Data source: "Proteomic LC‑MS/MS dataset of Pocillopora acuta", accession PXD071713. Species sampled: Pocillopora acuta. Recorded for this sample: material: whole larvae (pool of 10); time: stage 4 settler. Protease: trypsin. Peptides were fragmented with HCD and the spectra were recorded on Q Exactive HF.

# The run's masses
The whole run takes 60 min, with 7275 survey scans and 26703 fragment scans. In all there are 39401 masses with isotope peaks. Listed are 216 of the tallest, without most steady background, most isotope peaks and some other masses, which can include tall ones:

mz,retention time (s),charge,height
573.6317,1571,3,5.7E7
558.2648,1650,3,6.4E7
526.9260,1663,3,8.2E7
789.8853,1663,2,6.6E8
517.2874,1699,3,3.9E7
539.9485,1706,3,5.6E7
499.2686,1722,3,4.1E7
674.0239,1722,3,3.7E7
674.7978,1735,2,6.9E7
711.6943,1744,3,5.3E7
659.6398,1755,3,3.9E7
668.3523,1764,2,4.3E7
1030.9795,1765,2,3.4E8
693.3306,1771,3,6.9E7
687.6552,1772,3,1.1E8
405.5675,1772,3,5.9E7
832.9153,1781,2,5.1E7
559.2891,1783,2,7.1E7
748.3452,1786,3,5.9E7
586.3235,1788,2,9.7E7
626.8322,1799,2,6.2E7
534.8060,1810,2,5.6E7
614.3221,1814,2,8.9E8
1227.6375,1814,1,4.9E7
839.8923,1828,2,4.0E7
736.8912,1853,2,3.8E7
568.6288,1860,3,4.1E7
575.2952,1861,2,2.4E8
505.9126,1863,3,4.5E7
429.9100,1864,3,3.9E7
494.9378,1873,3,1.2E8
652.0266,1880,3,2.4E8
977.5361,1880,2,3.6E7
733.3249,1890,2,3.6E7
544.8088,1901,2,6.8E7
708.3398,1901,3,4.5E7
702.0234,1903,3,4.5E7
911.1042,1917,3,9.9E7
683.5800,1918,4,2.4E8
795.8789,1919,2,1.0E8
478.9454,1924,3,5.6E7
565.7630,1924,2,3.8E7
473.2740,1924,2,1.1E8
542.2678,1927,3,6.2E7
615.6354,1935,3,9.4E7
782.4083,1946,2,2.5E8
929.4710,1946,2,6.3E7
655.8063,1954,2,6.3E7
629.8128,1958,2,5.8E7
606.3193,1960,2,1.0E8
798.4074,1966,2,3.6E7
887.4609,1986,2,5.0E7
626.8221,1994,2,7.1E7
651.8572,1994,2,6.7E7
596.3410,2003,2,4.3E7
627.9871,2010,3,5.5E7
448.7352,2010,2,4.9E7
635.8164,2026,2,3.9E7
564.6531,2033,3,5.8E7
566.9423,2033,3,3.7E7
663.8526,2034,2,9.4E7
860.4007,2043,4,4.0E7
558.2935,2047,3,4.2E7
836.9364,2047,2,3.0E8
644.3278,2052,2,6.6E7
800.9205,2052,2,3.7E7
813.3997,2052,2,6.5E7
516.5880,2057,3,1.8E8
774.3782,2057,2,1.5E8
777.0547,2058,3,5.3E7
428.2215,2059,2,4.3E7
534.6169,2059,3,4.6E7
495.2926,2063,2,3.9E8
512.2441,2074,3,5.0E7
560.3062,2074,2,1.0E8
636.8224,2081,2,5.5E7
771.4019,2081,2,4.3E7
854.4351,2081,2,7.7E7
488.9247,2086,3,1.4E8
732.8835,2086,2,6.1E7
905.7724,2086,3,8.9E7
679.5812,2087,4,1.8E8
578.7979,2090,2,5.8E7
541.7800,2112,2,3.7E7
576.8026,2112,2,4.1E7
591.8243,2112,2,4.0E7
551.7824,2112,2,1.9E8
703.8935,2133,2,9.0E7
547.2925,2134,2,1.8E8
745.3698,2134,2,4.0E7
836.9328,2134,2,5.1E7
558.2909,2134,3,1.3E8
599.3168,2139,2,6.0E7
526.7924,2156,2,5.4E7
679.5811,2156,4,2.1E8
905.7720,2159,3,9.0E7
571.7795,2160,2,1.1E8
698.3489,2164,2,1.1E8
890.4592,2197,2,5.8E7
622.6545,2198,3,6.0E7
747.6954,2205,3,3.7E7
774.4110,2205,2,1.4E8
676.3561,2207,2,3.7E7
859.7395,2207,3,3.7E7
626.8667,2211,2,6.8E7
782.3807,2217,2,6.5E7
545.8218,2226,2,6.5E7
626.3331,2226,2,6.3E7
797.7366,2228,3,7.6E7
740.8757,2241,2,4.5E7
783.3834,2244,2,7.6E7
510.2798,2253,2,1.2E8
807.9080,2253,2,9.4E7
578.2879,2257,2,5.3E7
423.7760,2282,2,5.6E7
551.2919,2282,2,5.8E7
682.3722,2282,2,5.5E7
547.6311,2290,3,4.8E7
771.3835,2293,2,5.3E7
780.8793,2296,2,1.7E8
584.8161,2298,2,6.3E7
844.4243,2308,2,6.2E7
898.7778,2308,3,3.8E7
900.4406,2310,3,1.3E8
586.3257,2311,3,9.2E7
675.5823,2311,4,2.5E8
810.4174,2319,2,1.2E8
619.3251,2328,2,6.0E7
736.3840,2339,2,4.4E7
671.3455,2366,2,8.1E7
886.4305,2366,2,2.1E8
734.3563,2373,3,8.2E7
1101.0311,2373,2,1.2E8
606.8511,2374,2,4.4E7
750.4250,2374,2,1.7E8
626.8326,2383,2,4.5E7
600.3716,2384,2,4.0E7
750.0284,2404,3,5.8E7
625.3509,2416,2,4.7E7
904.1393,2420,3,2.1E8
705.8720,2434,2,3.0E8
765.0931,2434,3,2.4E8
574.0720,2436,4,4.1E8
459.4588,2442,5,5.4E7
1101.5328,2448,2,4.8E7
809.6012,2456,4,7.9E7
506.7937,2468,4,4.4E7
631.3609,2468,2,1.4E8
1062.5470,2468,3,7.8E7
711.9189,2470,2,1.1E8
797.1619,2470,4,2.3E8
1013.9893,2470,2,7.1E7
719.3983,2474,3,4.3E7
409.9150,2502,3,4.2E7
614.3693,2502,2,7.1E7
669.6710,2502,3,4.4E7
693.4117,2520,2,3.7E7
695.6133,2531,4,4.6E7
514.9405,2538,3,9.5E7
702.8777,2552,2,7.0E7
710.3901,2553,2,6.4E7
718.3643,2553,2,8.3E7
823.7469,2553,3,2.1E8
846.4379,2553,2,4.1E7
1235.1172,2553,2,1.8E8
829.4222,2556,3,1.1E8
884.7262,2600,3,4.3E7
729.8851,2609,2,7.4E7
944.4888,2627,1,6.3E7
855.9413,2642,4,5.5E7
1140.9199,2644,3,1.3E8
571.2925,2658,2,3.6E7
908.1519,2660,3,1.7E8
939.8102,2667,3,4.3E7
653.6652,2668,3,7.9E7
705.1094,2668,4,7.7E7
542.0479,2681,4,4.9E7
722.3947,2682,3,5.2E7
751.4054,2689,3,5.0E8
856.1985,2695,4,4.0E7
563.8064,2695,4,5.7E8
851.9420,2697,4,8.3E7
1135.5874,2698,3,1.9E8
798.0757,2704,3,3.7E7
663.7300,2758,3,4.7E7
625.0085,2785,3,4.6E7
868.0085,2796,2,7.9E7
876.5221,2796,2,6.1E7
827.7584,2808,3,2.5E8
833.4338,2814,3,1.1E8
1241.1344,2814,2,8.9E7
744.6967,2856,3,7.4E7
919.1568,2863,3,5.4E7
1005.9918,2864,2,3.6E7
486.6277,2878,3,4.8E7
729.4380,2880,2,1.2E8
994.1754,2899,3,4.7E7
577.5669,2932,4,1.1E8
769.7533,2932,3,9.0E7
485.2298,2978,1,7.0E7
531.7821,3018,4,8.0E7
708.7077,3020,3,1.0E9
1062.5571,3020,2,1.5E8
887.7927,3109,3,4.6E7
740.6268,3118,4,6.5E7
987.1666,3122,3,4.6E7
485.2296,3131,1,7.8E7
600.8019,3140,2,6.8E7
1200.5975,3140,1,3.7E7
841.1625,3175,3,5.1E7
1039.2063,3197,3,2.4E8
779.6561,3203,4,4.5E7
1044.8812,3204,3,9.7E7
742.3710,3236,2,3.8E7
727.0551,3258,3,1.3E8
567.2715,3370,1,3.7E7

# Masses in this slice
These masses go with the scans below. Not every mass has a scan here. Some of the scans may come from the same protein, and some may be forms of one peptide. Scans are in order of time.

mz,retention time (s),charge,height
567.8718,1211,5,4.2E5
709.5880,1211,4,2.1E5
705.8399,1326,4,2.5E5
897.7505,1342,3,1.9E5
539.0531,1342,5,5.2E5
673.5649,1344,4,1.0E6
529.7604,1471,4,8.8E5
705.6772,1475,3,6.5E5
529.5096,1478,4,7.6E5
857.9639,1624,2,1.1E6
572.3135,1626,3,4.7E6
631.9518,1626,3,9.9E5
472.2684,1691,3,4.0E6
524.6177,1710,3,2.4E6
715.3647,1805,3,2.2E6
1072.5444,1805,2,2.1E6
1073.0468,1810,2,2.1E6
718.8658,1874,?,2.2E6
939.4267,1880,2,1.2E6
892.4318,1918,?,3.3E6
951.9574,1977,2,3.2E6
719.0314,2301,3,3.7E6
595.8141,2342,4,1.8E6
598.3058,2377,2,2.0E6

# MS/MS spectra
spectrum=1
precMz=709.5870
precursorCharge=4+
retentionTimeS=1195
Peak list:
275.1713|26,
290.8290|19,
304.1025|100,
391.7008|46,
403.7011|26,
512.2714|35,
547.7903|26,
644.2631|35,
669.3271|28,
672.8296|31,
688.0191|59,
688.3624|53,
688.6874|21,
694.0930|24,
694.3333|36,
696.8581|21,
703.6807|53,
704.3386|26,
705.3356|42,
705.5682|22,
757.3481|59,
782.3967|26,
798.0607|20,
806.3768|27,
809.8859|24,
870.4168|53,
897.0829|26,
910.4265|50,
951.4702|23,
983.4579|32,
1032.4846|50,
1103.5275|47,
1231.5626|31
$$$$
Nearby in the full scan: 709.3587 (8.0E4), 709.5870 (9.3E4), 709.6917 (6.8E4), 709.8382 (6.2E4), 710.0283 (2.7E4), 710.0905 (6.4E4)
Peak identities:
ion	m/z
y7++	403.70
b5	644.26
y6	669.33
y12++	688.36
parent-NH3++++	705.34
b6	757.35
y7	806.38
y14++	809.89
b7	870.42
b23+++	897.08
y17++	983.46
First choice: ERDDQLLM(+15.99)AENEKQEALHAAHNEK
How sure: high, 90%
Source protein: Rootletin-like coiled-coil domain-containing protein (pdam_00009995, A0A3M6V0K0, Pocillopora damicornis)

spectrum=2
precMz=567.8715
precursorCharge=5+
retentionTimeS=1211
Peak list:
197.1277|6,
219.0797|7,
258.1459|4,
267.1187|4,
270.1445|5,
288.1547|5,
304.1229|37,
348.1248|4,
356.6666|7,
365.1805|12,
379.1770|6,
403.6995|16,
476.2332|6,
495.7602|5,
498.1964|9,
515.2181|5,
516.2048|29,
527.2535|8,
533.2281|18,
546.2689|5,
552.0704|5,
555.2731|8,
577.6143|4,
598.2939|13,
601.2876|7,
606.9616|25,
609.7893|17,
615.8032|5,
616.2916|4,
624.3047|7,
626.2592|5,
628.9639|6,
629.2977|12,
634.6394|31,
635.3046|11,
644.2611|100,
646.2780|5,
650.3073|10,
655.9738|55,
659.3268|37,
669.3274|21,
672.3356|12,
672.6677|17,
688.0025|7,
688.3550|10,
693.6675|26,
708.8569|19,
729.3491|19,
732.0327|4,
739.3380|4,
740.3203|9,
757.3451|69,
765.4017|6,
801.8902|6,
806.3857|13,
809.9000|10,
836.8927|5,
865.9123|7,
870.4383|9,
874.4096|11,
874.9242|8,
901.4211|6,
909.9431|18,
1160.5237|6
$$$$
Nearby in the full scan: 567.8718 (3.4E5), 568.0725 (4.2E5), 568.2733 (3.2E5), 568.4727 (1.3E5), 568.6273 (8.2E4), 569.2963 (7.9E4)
The same neutral mass as scan 1, in a different charge state and at about the same time. The peaks in common include that scan's b5, b6, y6, y7, y7++, y12++ and y14++.
Peak identities:
ion	m/z
int(M(+15.99)A)	219.08
y2-H2O	258.15
int(M(+15.99)AE)	348.12
b6++	379.18
y7++	403.70
y9++	495.76
b4-H2O	498.20
int(RDDQ)	515.22
b4	516.20
y4	527.25
y5	598.29
y16+++	606.96
y11-NH3++	615.80
y11++	624.30
b5-H2O	626.26
b5	644.26
y17+++	655.97
y6	669.33
y12++	688.36
y18+++	693.67
a6	729.35
b6-H2O	739.34
b6-NH3	740.32
b6	757.35
y7	806.39
y14++	809.90
y15-NH3++	865.91
b7	870.44
y15++	874.41
y16-NH3++	901.42
y16++	909.94
First choice: ERDDQLLM(+15.99)AENEKQEALHAAHNEK
How sure: very high, 99%
Source protein: Rootletin-like coiled-coil domain-containing protein (pdam_00009995, A0A3M6V0K0, Pocillopora damicornis)

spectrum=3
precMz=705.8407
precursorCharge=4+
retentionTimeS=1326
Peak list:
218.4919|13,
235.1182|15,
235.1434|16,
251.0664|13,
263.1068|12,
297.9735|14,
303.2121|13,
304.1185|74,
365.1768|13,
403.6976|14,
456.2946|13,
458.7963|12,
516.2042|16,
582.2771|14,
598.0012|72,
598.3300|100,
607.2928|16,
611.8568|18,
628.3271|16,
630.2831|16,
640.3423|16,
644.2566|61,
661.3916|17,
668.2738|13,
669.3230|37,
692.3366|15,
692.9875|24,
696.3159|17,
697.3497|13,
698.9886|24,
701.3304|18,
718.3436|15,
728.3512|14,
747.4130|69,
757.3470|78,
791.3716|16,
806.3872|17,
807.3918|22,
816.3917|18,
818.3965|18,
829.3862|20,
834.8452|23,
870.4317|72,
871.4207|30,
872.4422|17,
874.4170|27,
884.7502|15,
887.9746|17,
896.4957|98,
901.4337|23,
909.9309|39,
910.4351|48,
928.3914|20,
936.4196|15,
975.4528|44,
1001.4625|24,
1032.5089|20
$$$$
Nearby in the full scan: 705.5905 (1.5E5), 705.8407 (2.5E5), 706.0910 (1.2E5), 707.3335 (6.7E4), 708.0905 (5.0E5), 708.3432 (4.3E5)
Peak identities:
ion	m/z
y7++	403.70
b4	516.20
b5	644.26
y6	669.32
parent-NH3++++	701.33
b6	757.35
y7	806.39
y7 13C	807.39
b7	870.43
y15++	874.42
y16-NH3++	901.43
y16++	909.93
y16++ 13C	910.44
y17++	975.45
b8	1001.46
First choice: ERDDQLLMAENEKQEALHAAHNEK at M+1
How sure: high, 90%
Source protein: Rootletin-like coiled-coil domain-containing protein (pdam_00009995, A0A3M6V0K0, Pocillopora damicornis)

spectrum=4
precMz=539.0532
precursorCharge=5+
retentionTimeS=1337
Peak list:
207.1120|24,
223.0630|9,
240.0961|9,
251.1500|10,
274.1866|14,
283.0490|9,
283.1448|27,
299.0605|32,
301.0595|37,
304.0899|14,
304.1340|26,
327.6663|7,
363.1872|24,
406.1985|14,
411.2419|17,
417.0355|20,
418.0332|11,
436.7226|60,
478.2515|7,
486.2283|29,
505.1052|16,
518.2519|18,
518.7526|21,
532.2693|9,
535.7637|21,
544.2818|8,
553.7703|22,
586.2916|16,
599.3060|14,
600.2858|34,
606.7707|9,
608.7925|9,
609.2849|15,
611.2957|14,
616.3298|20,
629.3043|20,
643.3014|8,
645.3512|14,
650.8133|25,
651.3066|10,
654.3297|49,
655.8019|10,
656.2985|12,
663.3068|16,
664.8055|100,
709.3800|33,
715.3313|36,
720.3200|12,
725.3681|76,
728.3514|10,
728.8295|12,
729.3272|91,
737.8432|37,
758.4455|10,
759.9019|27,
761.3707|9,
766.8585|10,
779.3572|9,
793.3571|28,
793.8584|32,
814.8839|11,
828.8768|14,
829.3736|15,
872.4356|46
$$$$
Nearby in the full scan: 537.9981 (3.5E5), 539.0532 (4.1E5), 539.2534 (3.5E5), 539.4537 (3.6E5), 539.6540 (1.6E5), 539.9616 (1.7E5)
Peak identities:
ion	m/z
y2	274.19
y5++	327.67
y6++	363.19
y3	411.24
y7++	436.72
b8++	478.25
b4	486.23
y8++	518.25
y8++ 13C	518.75
b9++	535.76
y9++	553.77
b5	599.31
b10++	600.29
y10-H2O++	608.79
y10-NH3++	609.28
y5	654.33
b11-H2O++	655.80
b16+++	656.30
b11++	664.81
b12-H2O++	720.32
y6	725.37
b6	728.35
b12++	729.33
y12-H2O++	737.84
b13++	793.36
b13++ 13C	793.86
b14++	828.88
b14++ 13C	829.37
y7	872.44
First choice: AREELEARDEEEQAYFANEHVR
How sure: very high, 99%
Source protein: Rootletin-like coiled-coil domain-containing protein (pdam_00009995, A0A3M6V0K0, Pocillopora damicornis)

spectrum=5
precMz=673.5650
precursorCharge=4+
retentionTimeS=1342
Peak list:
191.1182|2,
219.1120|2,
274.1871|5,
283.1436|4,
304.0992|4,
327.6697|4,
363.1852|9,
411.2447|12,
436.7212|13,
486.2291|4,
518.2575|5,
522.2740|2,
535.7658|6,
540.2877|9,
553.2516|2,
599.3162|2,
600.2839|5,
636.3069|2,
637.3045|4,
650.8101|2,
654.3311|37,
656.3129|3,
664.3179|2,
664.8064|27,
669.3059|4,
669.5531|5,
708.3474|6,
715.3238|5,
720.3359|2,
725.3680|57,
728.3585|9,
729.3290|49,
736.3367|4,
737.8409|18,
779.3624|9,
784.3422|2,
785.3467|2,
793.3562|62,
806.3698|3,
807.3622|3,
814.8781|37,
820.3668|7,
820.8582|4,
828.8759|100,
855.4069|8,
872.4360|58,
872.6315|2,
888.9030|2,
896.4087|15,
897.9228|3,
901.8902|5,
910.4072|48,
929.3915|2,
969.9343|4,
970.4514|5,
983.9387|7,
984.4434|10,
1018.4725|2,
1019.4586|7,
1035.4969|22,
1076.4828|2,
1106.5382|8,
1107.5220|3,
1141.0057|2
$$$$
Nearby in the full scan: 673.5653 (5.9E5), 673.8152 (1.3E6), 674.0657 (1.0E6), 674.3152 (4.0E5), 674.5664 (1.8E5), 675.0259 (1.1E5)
Same neutral mass as scan 4, in a different charge state and at about the same time. The peaks in common include scan 4's y3, y5, y5++, y6, y6++, y7, y7++ and y8++.
Peak identities:
ion	m/z
int(FA-CO)	191.12
int(FA)	219.11
y2	274.19
y5++	327.67
y6++	363.19
y3	411.24
y7++	436.72
b4	486.23
y8++	518.26
y4-H2O	522.27
b9++	535.77
y4	540.29
b5	599.32
b10++	600.28
y5-NH3	637.30
y5	654.33
b11++	664.81
parent-NH3++++	669.31
parent-NH3++++ 13C	669.55
y6-NH3	708.35
y6	725.37
b6	728.36
b12++	729.33
y12-H2O++	737.84
b13++	793.36
b14-NH3++	820.37
b14++	828.88
y7-NH3	855.41
y7	872.44
b15-NH3++	901.89
b15++	910.41
b16++	983.94
b16++ 13C	984.44
y8-NH3	1018.47
b17++	1019.46
y8	1035.50
b18++	1076.48
y9	1106.54
b19++	1141.01
First choice: AREELEARDEEEQAYFANEHVR
How sure: very high, 99%
Source protein: Rootletin-like coiled-coil domain-containing protein (pdam_00009995, A0A3M6V0K0, Pocillopora damicornis)

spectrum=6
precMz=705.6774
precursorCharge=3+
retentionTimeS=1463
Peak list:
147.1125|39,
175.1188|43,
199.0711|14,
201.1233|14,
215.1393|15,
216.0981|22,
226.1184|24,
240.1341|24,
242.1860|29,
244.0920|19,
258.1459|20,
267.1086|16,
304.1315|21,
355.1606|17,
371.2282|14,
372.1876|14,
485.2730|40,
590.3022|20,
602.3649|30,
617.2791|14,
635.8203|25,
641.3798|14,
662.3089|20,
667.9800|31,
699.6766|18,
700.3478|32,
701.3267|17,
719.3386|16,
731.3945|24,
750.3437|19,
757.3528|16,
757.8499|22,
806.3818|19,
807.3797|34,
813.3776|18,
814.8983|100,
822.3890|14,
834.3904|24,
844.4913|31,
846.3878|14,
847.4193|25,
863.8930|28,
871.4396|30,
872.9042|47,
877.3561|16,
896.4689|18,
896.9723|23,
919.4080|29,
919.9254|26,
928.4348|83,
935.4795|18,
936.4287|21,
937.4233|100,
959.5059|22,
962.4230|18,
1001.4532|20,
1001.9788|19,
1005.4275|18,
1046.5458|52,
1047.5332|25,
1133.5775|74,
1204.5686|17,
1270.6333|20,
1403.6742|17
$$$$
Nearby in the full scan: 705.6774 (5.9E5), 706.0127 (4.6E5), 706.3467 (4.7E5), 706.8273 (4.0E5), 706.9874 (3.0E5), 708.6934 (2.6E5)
Peak identities:
ion	m/z
y1	175.12
int(SL)	201.12
int(EN-CO)	216.10
int(KE-H2O)	240.13
b2	242.19
int(EN)	244.09
int(KE)	258.15
int(EH)	267.11
b3	371.23
y5	602.36
y11++	635.82
y17+++	667.98
parent-H2O+++	699.68
y12++	700.35
y6	731.39
y13++	757.85
y14-H2O++	813.38
y14++	822.39
y7	844.49
y15-H2O++	863.89
y15++	872.90
y16-H2O++	928.43
y16++	937.42
y8	959.51
y17++	1001.45
y9	1046.55
y10	1133.58
y11	1270.63
First choice: LKETEDEHSSDLENSLIR
How sure: very high, 99%
Source protein: Rootletin-like coiled-coil domain-containing protein (pdam_00009995, A0A3M6V0K0, Pocillopora damicornis)

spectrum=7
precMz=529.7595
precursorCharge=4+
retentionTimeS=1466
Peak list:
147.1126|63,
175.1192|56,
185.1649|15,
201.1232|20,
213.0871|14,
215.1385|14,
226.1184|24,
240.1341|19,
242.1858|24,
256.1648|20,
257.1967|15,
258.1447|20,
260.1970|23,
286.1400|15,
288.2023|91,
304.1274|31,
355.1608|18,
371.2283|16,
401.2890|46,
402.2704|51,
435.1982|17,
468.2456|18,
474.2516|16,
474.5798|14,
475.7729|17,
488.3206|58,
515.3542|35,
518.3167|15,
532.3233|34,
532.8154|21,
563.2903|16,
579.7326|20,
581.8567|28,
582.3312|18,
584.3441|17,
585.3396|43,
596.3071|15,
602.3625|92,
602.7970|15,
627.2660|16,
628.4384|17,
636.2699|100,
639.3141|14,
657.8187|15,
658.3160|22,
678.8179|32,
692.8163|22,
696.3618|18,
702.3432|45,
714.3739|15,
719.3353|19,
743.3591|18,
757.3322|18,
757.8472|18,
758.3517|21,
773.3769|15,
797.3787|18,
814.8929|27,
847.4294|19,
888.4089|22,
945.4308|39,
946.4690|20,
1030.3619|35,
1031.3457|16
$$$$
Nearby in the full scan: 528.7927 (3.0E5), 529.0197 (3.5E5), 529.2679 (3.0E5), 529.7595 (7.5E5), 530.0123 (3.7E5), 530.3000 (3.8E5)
Peak identities:
ion	m/z
y1	175.12
b2	242.19
y2	288.20
b3	371.23
y3	401.29
y4	488.32
y5-H2O	584.34
y5-NH3	585.34
y5	602.36
b11-H2O++	627.27
b11++	636.27
b12++	692.82
y6-NH3	714.37
b13++	757.33
y13++	757.85
y13++ 13C	758.35
First choice: LKETEDEHSSDLENSLIR at M+1
How sure: very high, 99%
Source protein: Rootletin-like coiled-coil domain-containing protein (pdam_00009995, A0A3M6V0K0, Pocillopora damicornis)

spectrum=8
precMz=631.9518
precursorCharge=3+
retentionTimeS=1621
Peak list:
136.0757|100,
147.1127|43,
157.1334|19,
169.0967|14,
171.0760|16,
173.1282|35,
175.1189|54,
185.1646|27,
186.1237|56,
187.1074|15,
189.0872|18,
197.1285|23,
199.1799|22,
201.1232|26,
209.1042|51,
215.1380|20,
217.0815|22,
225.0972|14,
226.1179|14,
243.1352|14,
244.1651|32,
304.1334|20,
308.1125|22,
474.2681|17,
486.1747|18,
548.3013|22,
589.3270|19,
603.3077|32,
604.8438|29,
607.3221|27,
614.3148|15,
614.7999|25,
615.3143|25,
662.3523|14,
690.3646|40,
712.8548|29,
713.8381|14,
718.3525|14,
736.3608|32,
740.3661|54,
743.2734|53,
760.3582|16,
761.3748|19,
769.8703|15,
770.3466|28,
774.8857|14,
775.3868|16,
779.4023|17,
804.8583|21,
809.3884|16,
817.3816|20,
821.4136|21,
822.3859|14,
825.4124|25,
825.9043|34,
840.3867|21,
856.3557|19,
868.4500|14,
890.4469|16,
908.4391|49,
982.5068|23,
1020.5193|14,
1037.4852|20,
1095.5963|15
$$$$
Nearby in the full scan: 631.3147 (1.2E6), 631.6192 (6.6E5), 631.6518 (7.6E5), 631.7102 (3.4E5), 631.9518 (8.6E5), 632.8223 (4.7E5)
Peak identities:
ion	m/z
y1	147.11
b2	225.10
b5++	308.11
b4	486.17
y5	589.33
y6	690.36
b6	743.27
y7	821.41
b7	856.36
y8	908.44
y9	1037.49
First choice: HSM(+15.99)NEQLESMTAEIEK at M+1
How sure: very high, 99%
Source protein: Rootletin-like coiled-coil domain-containing protein (pdam_00009995, A0A3M6V0K0, Pocillopora damicornis)

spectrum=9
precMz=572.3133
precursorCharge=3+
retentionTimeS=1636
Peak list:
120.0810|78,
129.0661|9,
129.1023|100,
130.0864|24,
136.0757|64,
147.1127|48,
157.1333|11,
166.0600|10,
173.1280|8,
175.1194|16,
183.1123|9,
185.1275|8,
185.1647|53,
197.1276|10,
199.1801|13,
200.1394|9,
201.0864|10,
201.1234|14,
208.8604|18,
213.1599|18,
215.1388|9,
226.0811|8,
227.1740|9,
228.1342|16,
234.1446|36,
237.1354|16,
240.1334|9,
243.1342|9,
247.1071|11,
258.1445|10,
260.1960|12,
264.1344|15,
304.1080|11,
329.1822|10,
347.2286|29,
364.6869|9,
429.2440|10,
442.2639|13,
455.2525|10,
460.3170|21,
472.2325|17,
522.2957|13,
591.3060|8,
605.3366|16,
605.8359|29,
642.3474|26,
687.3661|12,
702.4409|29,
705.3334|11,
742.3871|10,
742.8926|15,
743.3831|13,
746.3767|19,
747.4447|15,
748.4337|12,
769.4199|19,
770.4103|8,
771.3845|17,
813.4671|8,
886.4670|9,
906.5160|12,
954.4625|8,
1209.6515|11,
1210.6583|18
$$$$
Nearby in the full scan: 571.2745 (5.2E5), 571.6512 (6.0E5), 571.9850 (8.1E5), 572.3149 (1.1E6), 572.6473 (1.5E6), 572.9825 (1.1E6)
Peak identities:
ion	m/z
y1-H2O	129.10
y1-NH3	130.09
y1	147.11
y2	234.14
b2-H2O	240.13
b2	258.14
b3	329.18
y3	347.23
b4	442.26
y4	460.32
b6	642.35
y6	702.44
b7	771.38
y7-NH3	813.47
First choice: KEALEAENQELLLSK
How sure: very high, 99%
Source protein: Rootletin-like coiled-coil domain-containing protein (pdam_00009995, A0A3M6V0K0, Pocillopora damicornis)

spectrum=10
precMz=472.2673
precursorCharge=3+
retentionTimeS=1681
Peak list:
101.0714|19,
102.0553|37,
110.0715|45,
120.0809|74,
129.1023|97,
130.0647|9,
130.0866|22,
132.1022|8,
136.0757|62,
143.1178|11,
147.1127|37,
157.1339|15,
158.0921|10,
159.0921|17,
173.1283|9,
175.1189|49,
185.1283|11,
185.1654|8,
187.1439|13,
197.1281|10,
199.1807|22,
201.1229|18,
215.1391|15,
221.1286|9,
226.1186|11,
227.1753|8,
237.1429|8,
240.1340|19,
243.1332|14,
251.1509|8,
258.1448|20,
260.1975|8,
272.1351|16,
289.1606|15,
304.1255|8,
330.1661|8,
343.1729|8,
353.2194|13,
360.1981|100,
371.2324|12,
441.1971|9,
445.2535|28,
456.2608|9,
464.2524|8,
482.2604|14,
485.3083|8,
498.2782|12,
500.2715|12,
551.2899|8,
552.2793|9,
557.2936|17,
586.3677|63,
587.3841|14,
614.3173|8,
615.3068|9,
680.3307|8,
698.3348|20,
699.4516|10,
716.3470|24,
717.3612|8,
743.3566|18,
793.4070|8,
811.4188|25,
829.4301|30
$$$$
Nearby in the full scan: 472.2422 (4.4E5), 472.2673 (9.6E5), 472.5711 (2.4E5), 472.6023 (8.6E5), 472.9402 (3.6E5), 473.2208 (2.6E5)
Peak identities:
ion	m/z
a1	102.06
int(LA-CO)	157.13
y1-NH3	158.09
y1	175.12
int(LA)	185.13
int(LI-CO)	199.18
int(LE-CO)	215.14
int(LI)	227.18
y4++	237.14
b2-H2O	240.13
int(LE)	243.13
b2	258.14
y2-NH3	272.14
y2	289.16
int(LES)	330.17
y3-NH3	343.17
b3-H2O	353.22
y3	360.20
b3	371.23
y4-NH3	456.26
b4-H2O	482.26
b4	500.27
y5	586.37
b6-H2O	698.33
y6	699.45
b6	716.35
b7-H2O	811.42
b7	829.43
First choice: EKLESELILANR
How sure: very high, 99%
Source protein: Rootletin-like coiled-coil domain-containing protein (pdam_00009995, A0A3M6V0K0, Pocillopora damicornis)

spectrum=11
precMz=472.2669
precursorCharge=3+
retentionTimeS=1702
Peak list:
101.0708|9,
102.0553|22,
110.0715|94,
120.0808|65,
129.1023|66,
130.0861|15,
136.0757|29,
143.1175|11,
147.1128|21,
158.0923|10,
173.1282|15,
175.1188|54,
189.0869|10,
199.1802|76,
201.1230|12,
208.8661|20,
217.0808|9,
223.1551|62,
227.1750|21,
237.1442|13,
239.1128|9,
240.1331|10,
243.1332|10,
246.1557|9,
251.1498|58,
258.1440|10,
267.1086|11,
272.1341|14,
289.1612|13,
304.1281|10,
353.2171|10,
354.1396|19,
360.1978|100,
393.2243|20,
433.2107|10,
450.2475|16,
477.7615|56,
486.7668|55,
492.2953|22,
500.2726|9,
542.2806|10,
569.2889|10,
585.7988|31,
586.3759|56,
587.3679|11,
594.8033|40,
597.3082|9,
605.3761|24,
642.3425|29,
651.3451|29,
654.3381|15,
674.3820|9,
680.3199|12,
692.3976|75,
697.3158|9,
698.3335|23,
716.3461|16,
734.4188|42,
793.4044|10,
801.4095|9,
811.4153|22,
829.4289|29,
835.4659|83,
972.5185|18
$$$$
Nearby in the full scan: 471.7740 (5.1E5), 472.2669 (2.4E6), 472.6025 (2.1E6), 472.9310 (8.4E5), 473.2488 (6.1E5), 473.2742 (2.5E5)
Same precursor as scan 10 and at about the same time. Shared peaks include that scan's b2, b4, b6, b7, y1, y2, y3 and y4++.
Peak identities:
ion	m/z
a1	102.06
y1-NH3	158.09
y1	175.12
y4++	237.14
b2-H2O	240.13
b2	258.14
y2-NH3	272.13
y2	289.16
b3-H2O	353.22
y3	360.20
b4	500.27
b5-H2O	569.29
b6-H2O	698.33
b6	716.35
b7-H2O	811.42
b7	829.43
First choice: EKLESELILANR
How sure: very high, 99%
Source protein: Rootletin-like coiled-coil domain-containing protein (pdam_00009995, A0A3M6V0K0, Pocillopora damicornis)

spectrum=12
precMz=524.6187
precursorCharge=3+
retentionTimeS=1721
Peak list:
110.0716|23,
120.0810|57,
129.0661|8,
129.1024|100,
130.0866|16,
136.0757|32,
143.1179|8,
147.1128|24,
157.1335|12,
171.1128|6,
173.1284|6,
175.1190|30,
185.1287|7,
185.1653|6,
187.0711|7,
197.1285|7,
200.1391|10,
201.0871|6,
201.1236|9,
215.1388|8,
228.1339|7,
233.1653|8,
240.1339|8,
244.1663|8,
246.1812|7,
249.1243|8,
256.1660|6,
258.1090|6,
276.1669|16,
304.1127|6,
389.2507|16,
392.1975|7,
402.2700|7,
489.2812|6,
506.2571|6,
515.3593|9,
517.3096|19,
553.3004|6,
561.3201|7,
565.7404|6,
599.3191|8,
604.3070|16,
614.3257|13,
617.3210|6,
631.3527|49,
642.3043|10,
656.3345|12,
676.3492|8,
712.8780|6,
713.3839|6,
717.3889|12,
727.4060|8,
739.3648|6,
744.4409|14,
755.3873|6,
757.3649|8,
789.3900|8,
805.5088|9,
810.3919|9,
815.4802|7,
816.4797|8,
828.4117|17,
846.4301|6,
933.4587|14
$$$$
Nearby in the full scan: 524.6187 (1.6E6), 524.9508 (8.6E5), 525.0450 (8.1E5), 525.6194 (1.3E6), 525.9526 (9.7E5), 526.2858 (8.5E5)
Peak identities:
ion	m/z
y1	175.12
b2-H2O	240.13
int(GEA)	258.11
y2	276.17
y3	389.25
y4	517.31
b5-H2O	553.30
y5-NH3	614.33
y5	631.35
y13-NH3++	713.38
y6-NH3	727.41
b7-H2O	739.36
y6	744.44
b8-H2O	810.39
y7	815.48
b8	828.41
First choice: EKAELGEALNQITR
How sure: very high, 99%
Source protein: Rootletin-like coiled-coil domain-containing protein (pdam_00009995, A0A3M6V0K0, Pocillopora damicornis)
Probably co-isolated: KTADLLSELDDAKR [z=3] - y4 489.28, y5 604.31, y6 717.39, y7 846.43, y8 933.46

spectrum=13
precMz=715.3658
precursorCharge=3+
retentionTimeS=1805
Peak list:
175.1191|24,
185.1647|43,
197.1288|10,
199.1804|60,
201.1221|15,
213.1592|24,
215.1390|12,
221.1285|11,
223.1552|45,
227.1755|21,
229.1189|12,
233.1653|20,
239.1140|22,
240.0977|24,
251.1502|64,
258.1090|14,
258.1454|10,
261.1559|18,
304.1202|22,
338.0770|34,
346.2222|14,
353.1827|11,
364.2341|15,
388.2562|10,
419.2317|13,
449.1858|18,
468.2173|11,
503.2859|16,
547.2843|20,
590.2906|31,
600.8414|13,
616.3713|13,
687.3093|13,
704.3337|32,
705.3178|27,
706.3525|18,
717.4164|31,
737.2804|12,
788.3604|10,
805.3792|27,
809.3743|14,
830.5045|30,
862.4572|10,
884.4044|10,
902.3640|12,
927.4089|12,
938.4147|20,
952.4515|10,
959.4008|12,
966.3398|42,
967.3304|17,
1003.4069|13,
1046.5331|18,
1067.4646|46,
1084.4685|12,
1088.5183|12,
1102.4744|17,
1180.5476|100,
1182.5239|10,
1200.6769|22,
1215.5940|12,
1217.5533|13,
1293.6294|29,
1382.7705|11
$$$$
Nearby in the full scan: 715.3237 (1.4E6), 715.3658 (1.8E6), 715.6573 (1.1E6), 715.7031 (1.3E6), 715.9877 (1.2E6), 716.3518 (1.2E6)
Peak identities:
ion	m/z
b2-H2O	240.10
b2	258.11
y2-NH3	258.15
b3-H2O	353.18
y3	388.26
b4-H2O	468.22
y4	503.29
y10++	600.84
y5	616.37
y6	717.42
y7	830.50
b9-NH3	927.41
y10	1200.68
First choice: EQLDQATSANQQLTLDIQK
How sure: high, 90%
Source protein: Rootletin-like coiled-coil domain-containing protein (pdam_00009995, A0A3M6V0K0, Pocillopora damicornis)

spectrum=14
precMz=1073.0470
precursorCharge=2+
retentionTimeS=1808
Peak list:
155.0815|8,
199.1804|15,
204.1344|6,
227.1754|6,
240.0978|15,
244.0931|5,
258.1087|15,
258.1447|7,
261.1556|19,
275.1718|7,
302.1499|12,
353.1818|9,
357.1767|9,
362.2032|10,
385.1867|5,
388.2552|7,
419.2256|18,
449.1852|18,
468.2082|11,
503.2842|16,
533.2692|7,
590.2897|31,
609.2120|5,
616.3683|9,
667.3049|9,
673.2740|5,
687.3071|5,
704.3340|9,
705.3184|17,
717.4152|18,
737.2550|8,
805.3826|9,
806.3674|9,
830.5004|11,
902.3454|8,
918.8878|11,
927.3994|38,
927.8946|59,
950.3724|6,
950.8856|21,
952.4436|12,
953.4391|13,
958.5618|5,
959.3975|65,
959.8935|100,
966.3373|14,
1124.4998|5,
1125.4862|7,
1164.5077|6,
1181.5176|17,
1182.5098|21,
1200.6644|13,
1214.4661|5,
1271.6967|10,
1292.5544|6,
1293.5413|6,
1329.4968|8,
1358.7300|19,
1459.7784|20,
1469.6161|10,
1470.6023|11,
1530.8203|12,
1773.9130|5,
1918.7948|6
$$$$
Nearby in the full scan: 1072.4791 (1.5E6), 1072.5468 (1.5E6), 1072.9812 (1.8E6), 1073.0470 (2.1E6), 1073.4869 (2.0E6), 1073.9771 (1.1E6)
Peak identities:
ion	m/z
b2-H2O	240.10
b2	258.11
y2-NH3	258.14
y2	275.17
b3-H2O	353.18
int(QLD)	357.18
y3	388.26
b4-H2O	468.21
y4	503.28
y5	616.37
b6-H2O	667.30
y6	717.42
y7	830.50
b9-NH3	927.40
y8	958.56
y10	1200.66
y11	1271.70
y12	1358.73
y13	1459.78
y14	1530.82
y16	1773.91
First choice: EQLDQATSANQQLTLDIQK at M+1
How sure: very high, 99%
Source protein: Rootletin-like coiled-coil domain-containing protein (pdam_00009995, A0A3M6V0K0, Pocillopora damicornis)

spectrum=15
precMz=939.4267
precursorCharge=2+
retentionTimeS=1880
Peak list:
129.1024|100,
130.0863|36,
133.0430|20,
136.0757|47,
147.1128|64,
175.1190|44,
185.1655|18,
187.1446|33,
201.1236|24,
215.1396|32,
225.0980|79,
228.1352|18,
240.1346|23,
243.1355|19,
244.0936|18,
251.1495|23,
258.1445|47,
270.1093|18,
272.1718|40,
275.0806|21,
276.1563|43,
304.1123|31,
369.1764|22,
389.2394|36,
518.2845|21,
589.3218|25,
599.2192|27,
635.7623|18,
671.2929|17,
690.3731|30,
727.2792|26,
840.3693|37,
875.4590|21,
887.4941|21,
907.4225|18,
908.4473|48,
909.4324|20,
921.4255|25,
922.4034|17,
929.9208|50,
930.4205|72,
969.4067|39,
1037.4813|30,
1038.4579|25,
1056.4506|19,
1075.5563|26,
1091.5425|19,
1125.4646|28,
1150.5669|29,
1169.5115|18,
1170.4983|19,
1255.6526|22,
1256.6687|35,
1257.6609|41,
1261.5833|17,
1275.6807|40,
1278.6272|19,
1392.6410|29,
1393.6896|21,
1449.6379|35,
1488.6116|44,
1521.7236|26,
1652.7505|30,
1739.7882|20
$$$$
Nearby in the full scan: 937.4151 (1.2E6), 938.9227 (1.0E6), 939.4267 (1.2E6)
Peak identities:
ion	m/z
y1-H2O	129.10
y1-NH3	130.09
y1	147.11
int(LE-CO)	215.14
b2	225.10
int(LE)	243.14
int(NE)	244.09
y2-H2O	258.14
y2	276.16
y3	389.24
y4	518.28
y5	589.32
b5	599.22
b11-H2O++	635.76
b12-H2O++	671.29
y6	690.37
b6	727.28
b7	840.37
y8	908.45
parent-H2O++	929.92
parent-NH3++	930.42
b8	969.41
y9	1037.48
b9	1056.45
y10	1150.57
y11-NH3	1261.58
y11	1278.63
b13	1488.61
y13	1521.72
y14	1652.75
y15	1739.79
First choice: HSMNEQLESMTAEIEK at M+1
How sure: very high, 99%
Source protein: Rootletin-like coiled-coil domain-containing protein (pdam_00009995, A0A3M6V0K0, Pocillopora damicornis)

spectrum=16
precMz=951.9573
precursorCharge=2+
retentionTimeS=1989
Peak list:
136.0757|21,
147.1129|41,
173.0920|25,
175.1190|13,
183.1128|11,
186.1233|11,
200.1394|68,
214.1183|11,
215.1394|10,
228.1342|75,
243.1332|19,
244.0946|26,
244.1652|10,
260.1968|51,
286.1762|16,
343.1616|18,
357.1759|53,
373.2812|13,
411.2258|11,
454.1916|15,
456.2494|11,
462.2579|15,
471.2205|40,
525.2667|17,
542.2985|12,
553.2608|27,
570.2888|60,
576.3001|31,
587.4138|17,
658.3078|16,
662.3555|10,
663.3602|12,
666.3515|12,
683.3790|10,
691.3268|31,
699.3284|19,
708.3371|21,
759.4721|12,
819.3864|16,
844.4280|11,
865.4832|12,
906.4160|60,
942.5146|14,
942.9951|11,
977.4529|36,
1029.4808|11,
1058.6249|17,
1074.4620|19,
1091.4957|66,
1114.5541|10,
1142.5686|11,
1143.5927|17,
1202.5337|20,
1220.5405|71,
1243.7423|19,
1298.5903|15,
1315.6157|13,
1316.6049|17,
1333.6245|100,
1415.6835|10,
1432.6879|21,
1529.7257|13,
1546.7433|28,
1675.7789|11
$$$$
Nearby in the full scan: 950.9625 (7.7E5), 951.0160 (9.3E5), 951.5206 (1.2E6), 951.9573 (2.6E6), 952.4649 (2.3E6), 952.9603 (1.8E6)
Peak identities:
ion	m/z
y1	147.11
int(NV-CO)	186.12
a2	200.14
int(NV)	214.12
int(LE-CO)	215.14
b2	228.13
int(LE)	243.13
int(EN)	244.09
y2	260.20
int(ENV)	343.16
b3	357.18
b4-NH3	454.19
int(LENV)	456.25
y4	462.26
b4	471.22
b5-NH3	553.26
b5	570.29
y5	576.30
y12-H2O++	658.31
b6-NH3	666.35
b6	683.38
y6	691.33
y13-NH3++	708.34
y7	819.39
y8	906.42
y9	977.45
y10-NH3	1074.46
y10	1091.50
y11-H2O	1202.53
y11	1220.54
y12-H2O	1315.62
y12-NH3	1316.60
y12	1333.62
y13	1432.69
y14	1546.74
y15	1675.78
First choice: NLENVLENASQDNSDLK
How sure: very high, 99%
Source protein: Rootletin-like coiled-coil domain-containing protein (pdam_00009995, A0A3M6V0K0, Pocillopora damicornis)

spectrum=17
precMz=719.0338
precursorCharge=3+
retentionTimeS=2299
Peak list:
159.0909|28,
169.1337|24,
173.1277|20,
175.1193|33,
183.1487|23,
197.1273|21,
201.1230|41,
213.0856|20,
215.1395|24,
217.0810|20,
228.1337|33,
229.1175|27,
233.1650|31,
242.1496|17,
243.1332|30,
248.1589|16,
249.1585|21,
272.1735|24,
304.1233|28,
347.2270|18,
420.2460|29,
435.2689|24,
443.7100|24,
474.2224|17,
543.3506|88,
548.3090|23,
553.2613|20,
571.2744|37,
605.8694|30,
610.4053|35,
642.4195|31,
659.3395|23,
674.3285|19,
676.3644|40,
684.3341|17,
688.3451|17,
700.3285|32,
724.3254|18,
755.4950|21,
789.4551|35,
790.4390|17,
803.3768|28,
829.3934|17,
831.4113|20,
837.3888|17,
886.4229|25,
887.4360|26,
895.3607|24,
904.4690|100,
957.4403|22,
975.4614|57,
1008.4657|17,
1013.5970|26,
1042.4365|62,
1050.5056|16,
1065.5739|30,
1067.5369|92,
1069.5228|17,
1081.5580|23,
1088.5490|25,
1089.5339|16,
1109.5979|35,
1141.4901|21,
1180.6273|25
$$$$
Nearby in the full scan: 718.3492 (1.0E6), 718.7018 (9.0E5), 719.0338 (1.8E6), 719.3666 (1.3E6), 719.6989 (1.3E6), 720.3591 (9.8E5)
Peak identities:
ion	m/z
b2	217.08
y2	248.16
y4	420.25
b8-H2O++	443.71
b4	474.22
y5	548.31
y6-NH3	659.34
b6	674.33
y6	676.36
y7	789.46
b7	803.38
b8-H2O	886.42
y8-NH3	887.44
y8	904.47
b9-H2O	957.44
b9	975.46
y9-NH3	1050.51
y9	1067.54
b10	1088.55
y10	1180.63
First choice: SEKESLETALYDLQQTATK
How sure: very high, 99%
Source protein: Rootletin-like coiled-coil domain-containing protein (pdam_00009995, A0A3M6V0K0, Pocillopora damicornis)

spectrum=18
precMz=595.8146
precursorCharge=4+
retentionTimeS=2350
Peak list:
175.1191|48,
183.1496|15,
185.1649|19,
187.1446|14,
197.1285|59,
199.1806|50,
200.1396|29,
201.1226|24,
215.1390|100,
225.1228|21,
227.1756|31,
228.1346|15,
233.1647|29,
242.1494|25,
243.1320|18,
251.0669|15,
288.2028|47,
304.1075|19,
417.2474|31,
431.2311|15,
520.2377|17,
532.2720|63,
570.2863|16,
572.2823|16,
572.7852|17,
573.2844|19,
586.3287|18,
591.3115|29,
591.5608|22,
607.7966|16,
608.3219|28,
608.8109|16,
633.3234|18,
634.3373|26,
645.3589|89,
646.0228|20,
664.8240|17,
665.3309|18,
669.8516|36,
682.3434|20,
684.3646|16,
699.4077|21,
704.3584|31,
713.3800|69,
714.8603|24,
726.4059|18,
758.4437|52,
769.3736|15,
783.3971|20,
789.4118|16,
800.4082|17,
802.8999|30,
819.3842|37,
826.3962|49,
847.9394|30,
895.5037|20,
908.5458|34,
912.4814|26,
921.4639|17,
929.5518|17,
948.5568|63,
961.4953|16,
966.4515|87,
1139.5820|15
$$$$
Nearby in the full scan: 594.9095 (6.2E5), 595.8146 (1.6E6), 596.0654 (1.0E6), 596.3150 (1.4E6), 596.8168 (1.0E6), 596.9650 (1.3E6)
Peak identities:
ion	m/z
y1	175.12
int(LI-CO)	199.18
int(AK)	200.14
int(IS)	201.12
a2	215.14
b2-H2O	225.12
int(LI)	227.18
int(QL)	242.15
b2	243.13
y2	288.20
y3	417.25
y4	532.27
y9++	570.29
parent-H2O++++	591.31
parent-NH3++++	591.56
y15+++	608.32
y10++	634.34
y5	645.36
y16+++	646.02
y11++	669.85
y17+++	684.36
y18+++	713.38
y12++	726.41
y6	758.44
b7-H2O	783.40
b14-H2O++	802.90
y14++	847.94
y7	895.50
y9	1139.58
First choice: EISDLKDQLAKDEHLIDELR
How sure: very high, 99%
Source protein: Rootletin-like coiled-coil domain-containing protein (pdam_00009995, A0A3M6V0K0, Pocillopora damicornis)

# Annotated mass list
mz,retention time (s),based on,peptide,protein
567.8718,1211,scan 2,ERDDQLLM(+15.99)AENEKQEALHAAHNEK,Rootletin-like coiled-coil domain-containing protein (A0A3M6V0K0)
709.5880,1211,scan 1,ERDDQLLM(+15.99)AENEKQEALHAAHNEK,Rootletin-like coiled-coil domain-containing protein (A0A3M6V0K0)
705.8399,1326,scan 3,ERDDQLLMAENEKQEALHAAHNEK at M+1,Rootletin-like coiled-coil domain-containing protein (A0A3M6V0K0)
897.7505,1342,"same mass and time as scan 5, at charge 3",AREELEARDEEEQAYFANEHVR,Rootletin-like coiled-coil domain-containing protein (A0A3M6V0K0)
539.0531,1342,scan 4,AREELEARDEEEQAYFANEHVR,Rootletin-like coiled-coil domain-containing protein (A0A3M6V0K0)
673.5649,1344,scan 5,AREELEARDEEEQAYFANEHVR,Rootletin-like coiled-coil domain-containing protein (A0A3M6V0K0)
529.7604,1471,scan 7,LKETEDEHSSDLENSLIR at M+1,Rootletin-like coiled-coil domain-containing protein (A0A3M6V0K0)
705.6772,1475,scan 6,LKETEDEHSSDLENSLIR,Rootletin-like coiled-coil domain-containing protein (A0A3M6V0K0)
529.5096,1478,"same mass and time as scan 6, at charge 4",LKETEDEHSSDLENSLIR,Rootletin-like coiled-coil domain-containing protein (A0A3M6V0K0)
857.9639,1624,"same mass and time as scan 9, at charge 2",KEALEAENQELLLSK,Rootletin-like coiled-coil domain-containing protein (A0A3M6V0K0)
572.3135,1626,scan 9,KEALEAENQELLLSK,Rootletin-like coiled-coil domain-containing protein (A0A3M6V0K0)
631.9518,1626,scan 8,HSM(+15.99)NEQLESMTAEIEK at M+1,Rootletin-like coiled-coil domain-containing protein (A0A3M6V0K0)
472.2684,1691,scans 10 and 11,EKLESELILANR,Rootletin-like coiled-coil domain-containing protein (A0A3M6V0K0)
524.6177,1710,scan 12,EKAELGEALNQITR,Rootletin-like coiled-coil domain-containing protein (A0A3M6V0K0)
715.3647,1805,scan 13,EQLDQATSANQQLTLDIQK,Rootletin-like coiled-coil domain-containing protein (A0A3M6V0K0)
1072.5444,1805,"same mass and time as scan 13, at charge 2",EQLDQATSANQQLTLDIQK,Rootletin-like coiled-coil domain-containing protein (A0A3M6V0K0)
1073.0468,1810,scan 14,EQLDQATSANQQLTLDIQK at M+1,Rootletin-like coiled-coil domain-containing protein (A0A3M6V0K0)
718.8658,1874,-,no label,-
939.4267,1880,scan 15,HSMNEQLESMTAEIEK at M+1,Rootletin-like coiled-coil domain-containing protein (A0A3M6V0K0)
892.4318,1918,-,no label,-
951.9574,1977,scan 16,NLENVLENASQDNSDLK,Rootletin-like coiled-coil domain-containing protein (A0A3M6V0K0)
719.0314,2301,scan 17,SEKESLETALYDLQQTATK,Rootletin-like coiled-coil domain-containing protein (A0A3M6V0K0)
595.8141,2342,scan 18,EISDLKDQLAKDEHLIDELR,Rootletin-like coiled-coil domain-containing protein (A0A3M6V0K0)
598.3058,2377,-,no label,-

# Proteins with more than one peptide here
- Scans 1, 2, 3, 4, 5, 6, 7, 8, 9, 10, 11, 12, 13, 14, 15, 16, 17 and 18: 11 peptides of Rootletin-like coiled-coil domain-containing protein (pdam_00009995, A0A3M6V0K0, Pocillopora damicornis). These scans cover residues 220-237, 257-275, 283-304, 633-648, 836-861, 924-942, 947-961, 1068-1091, 1322-1341 and 1406-1422 of its 2148 residues.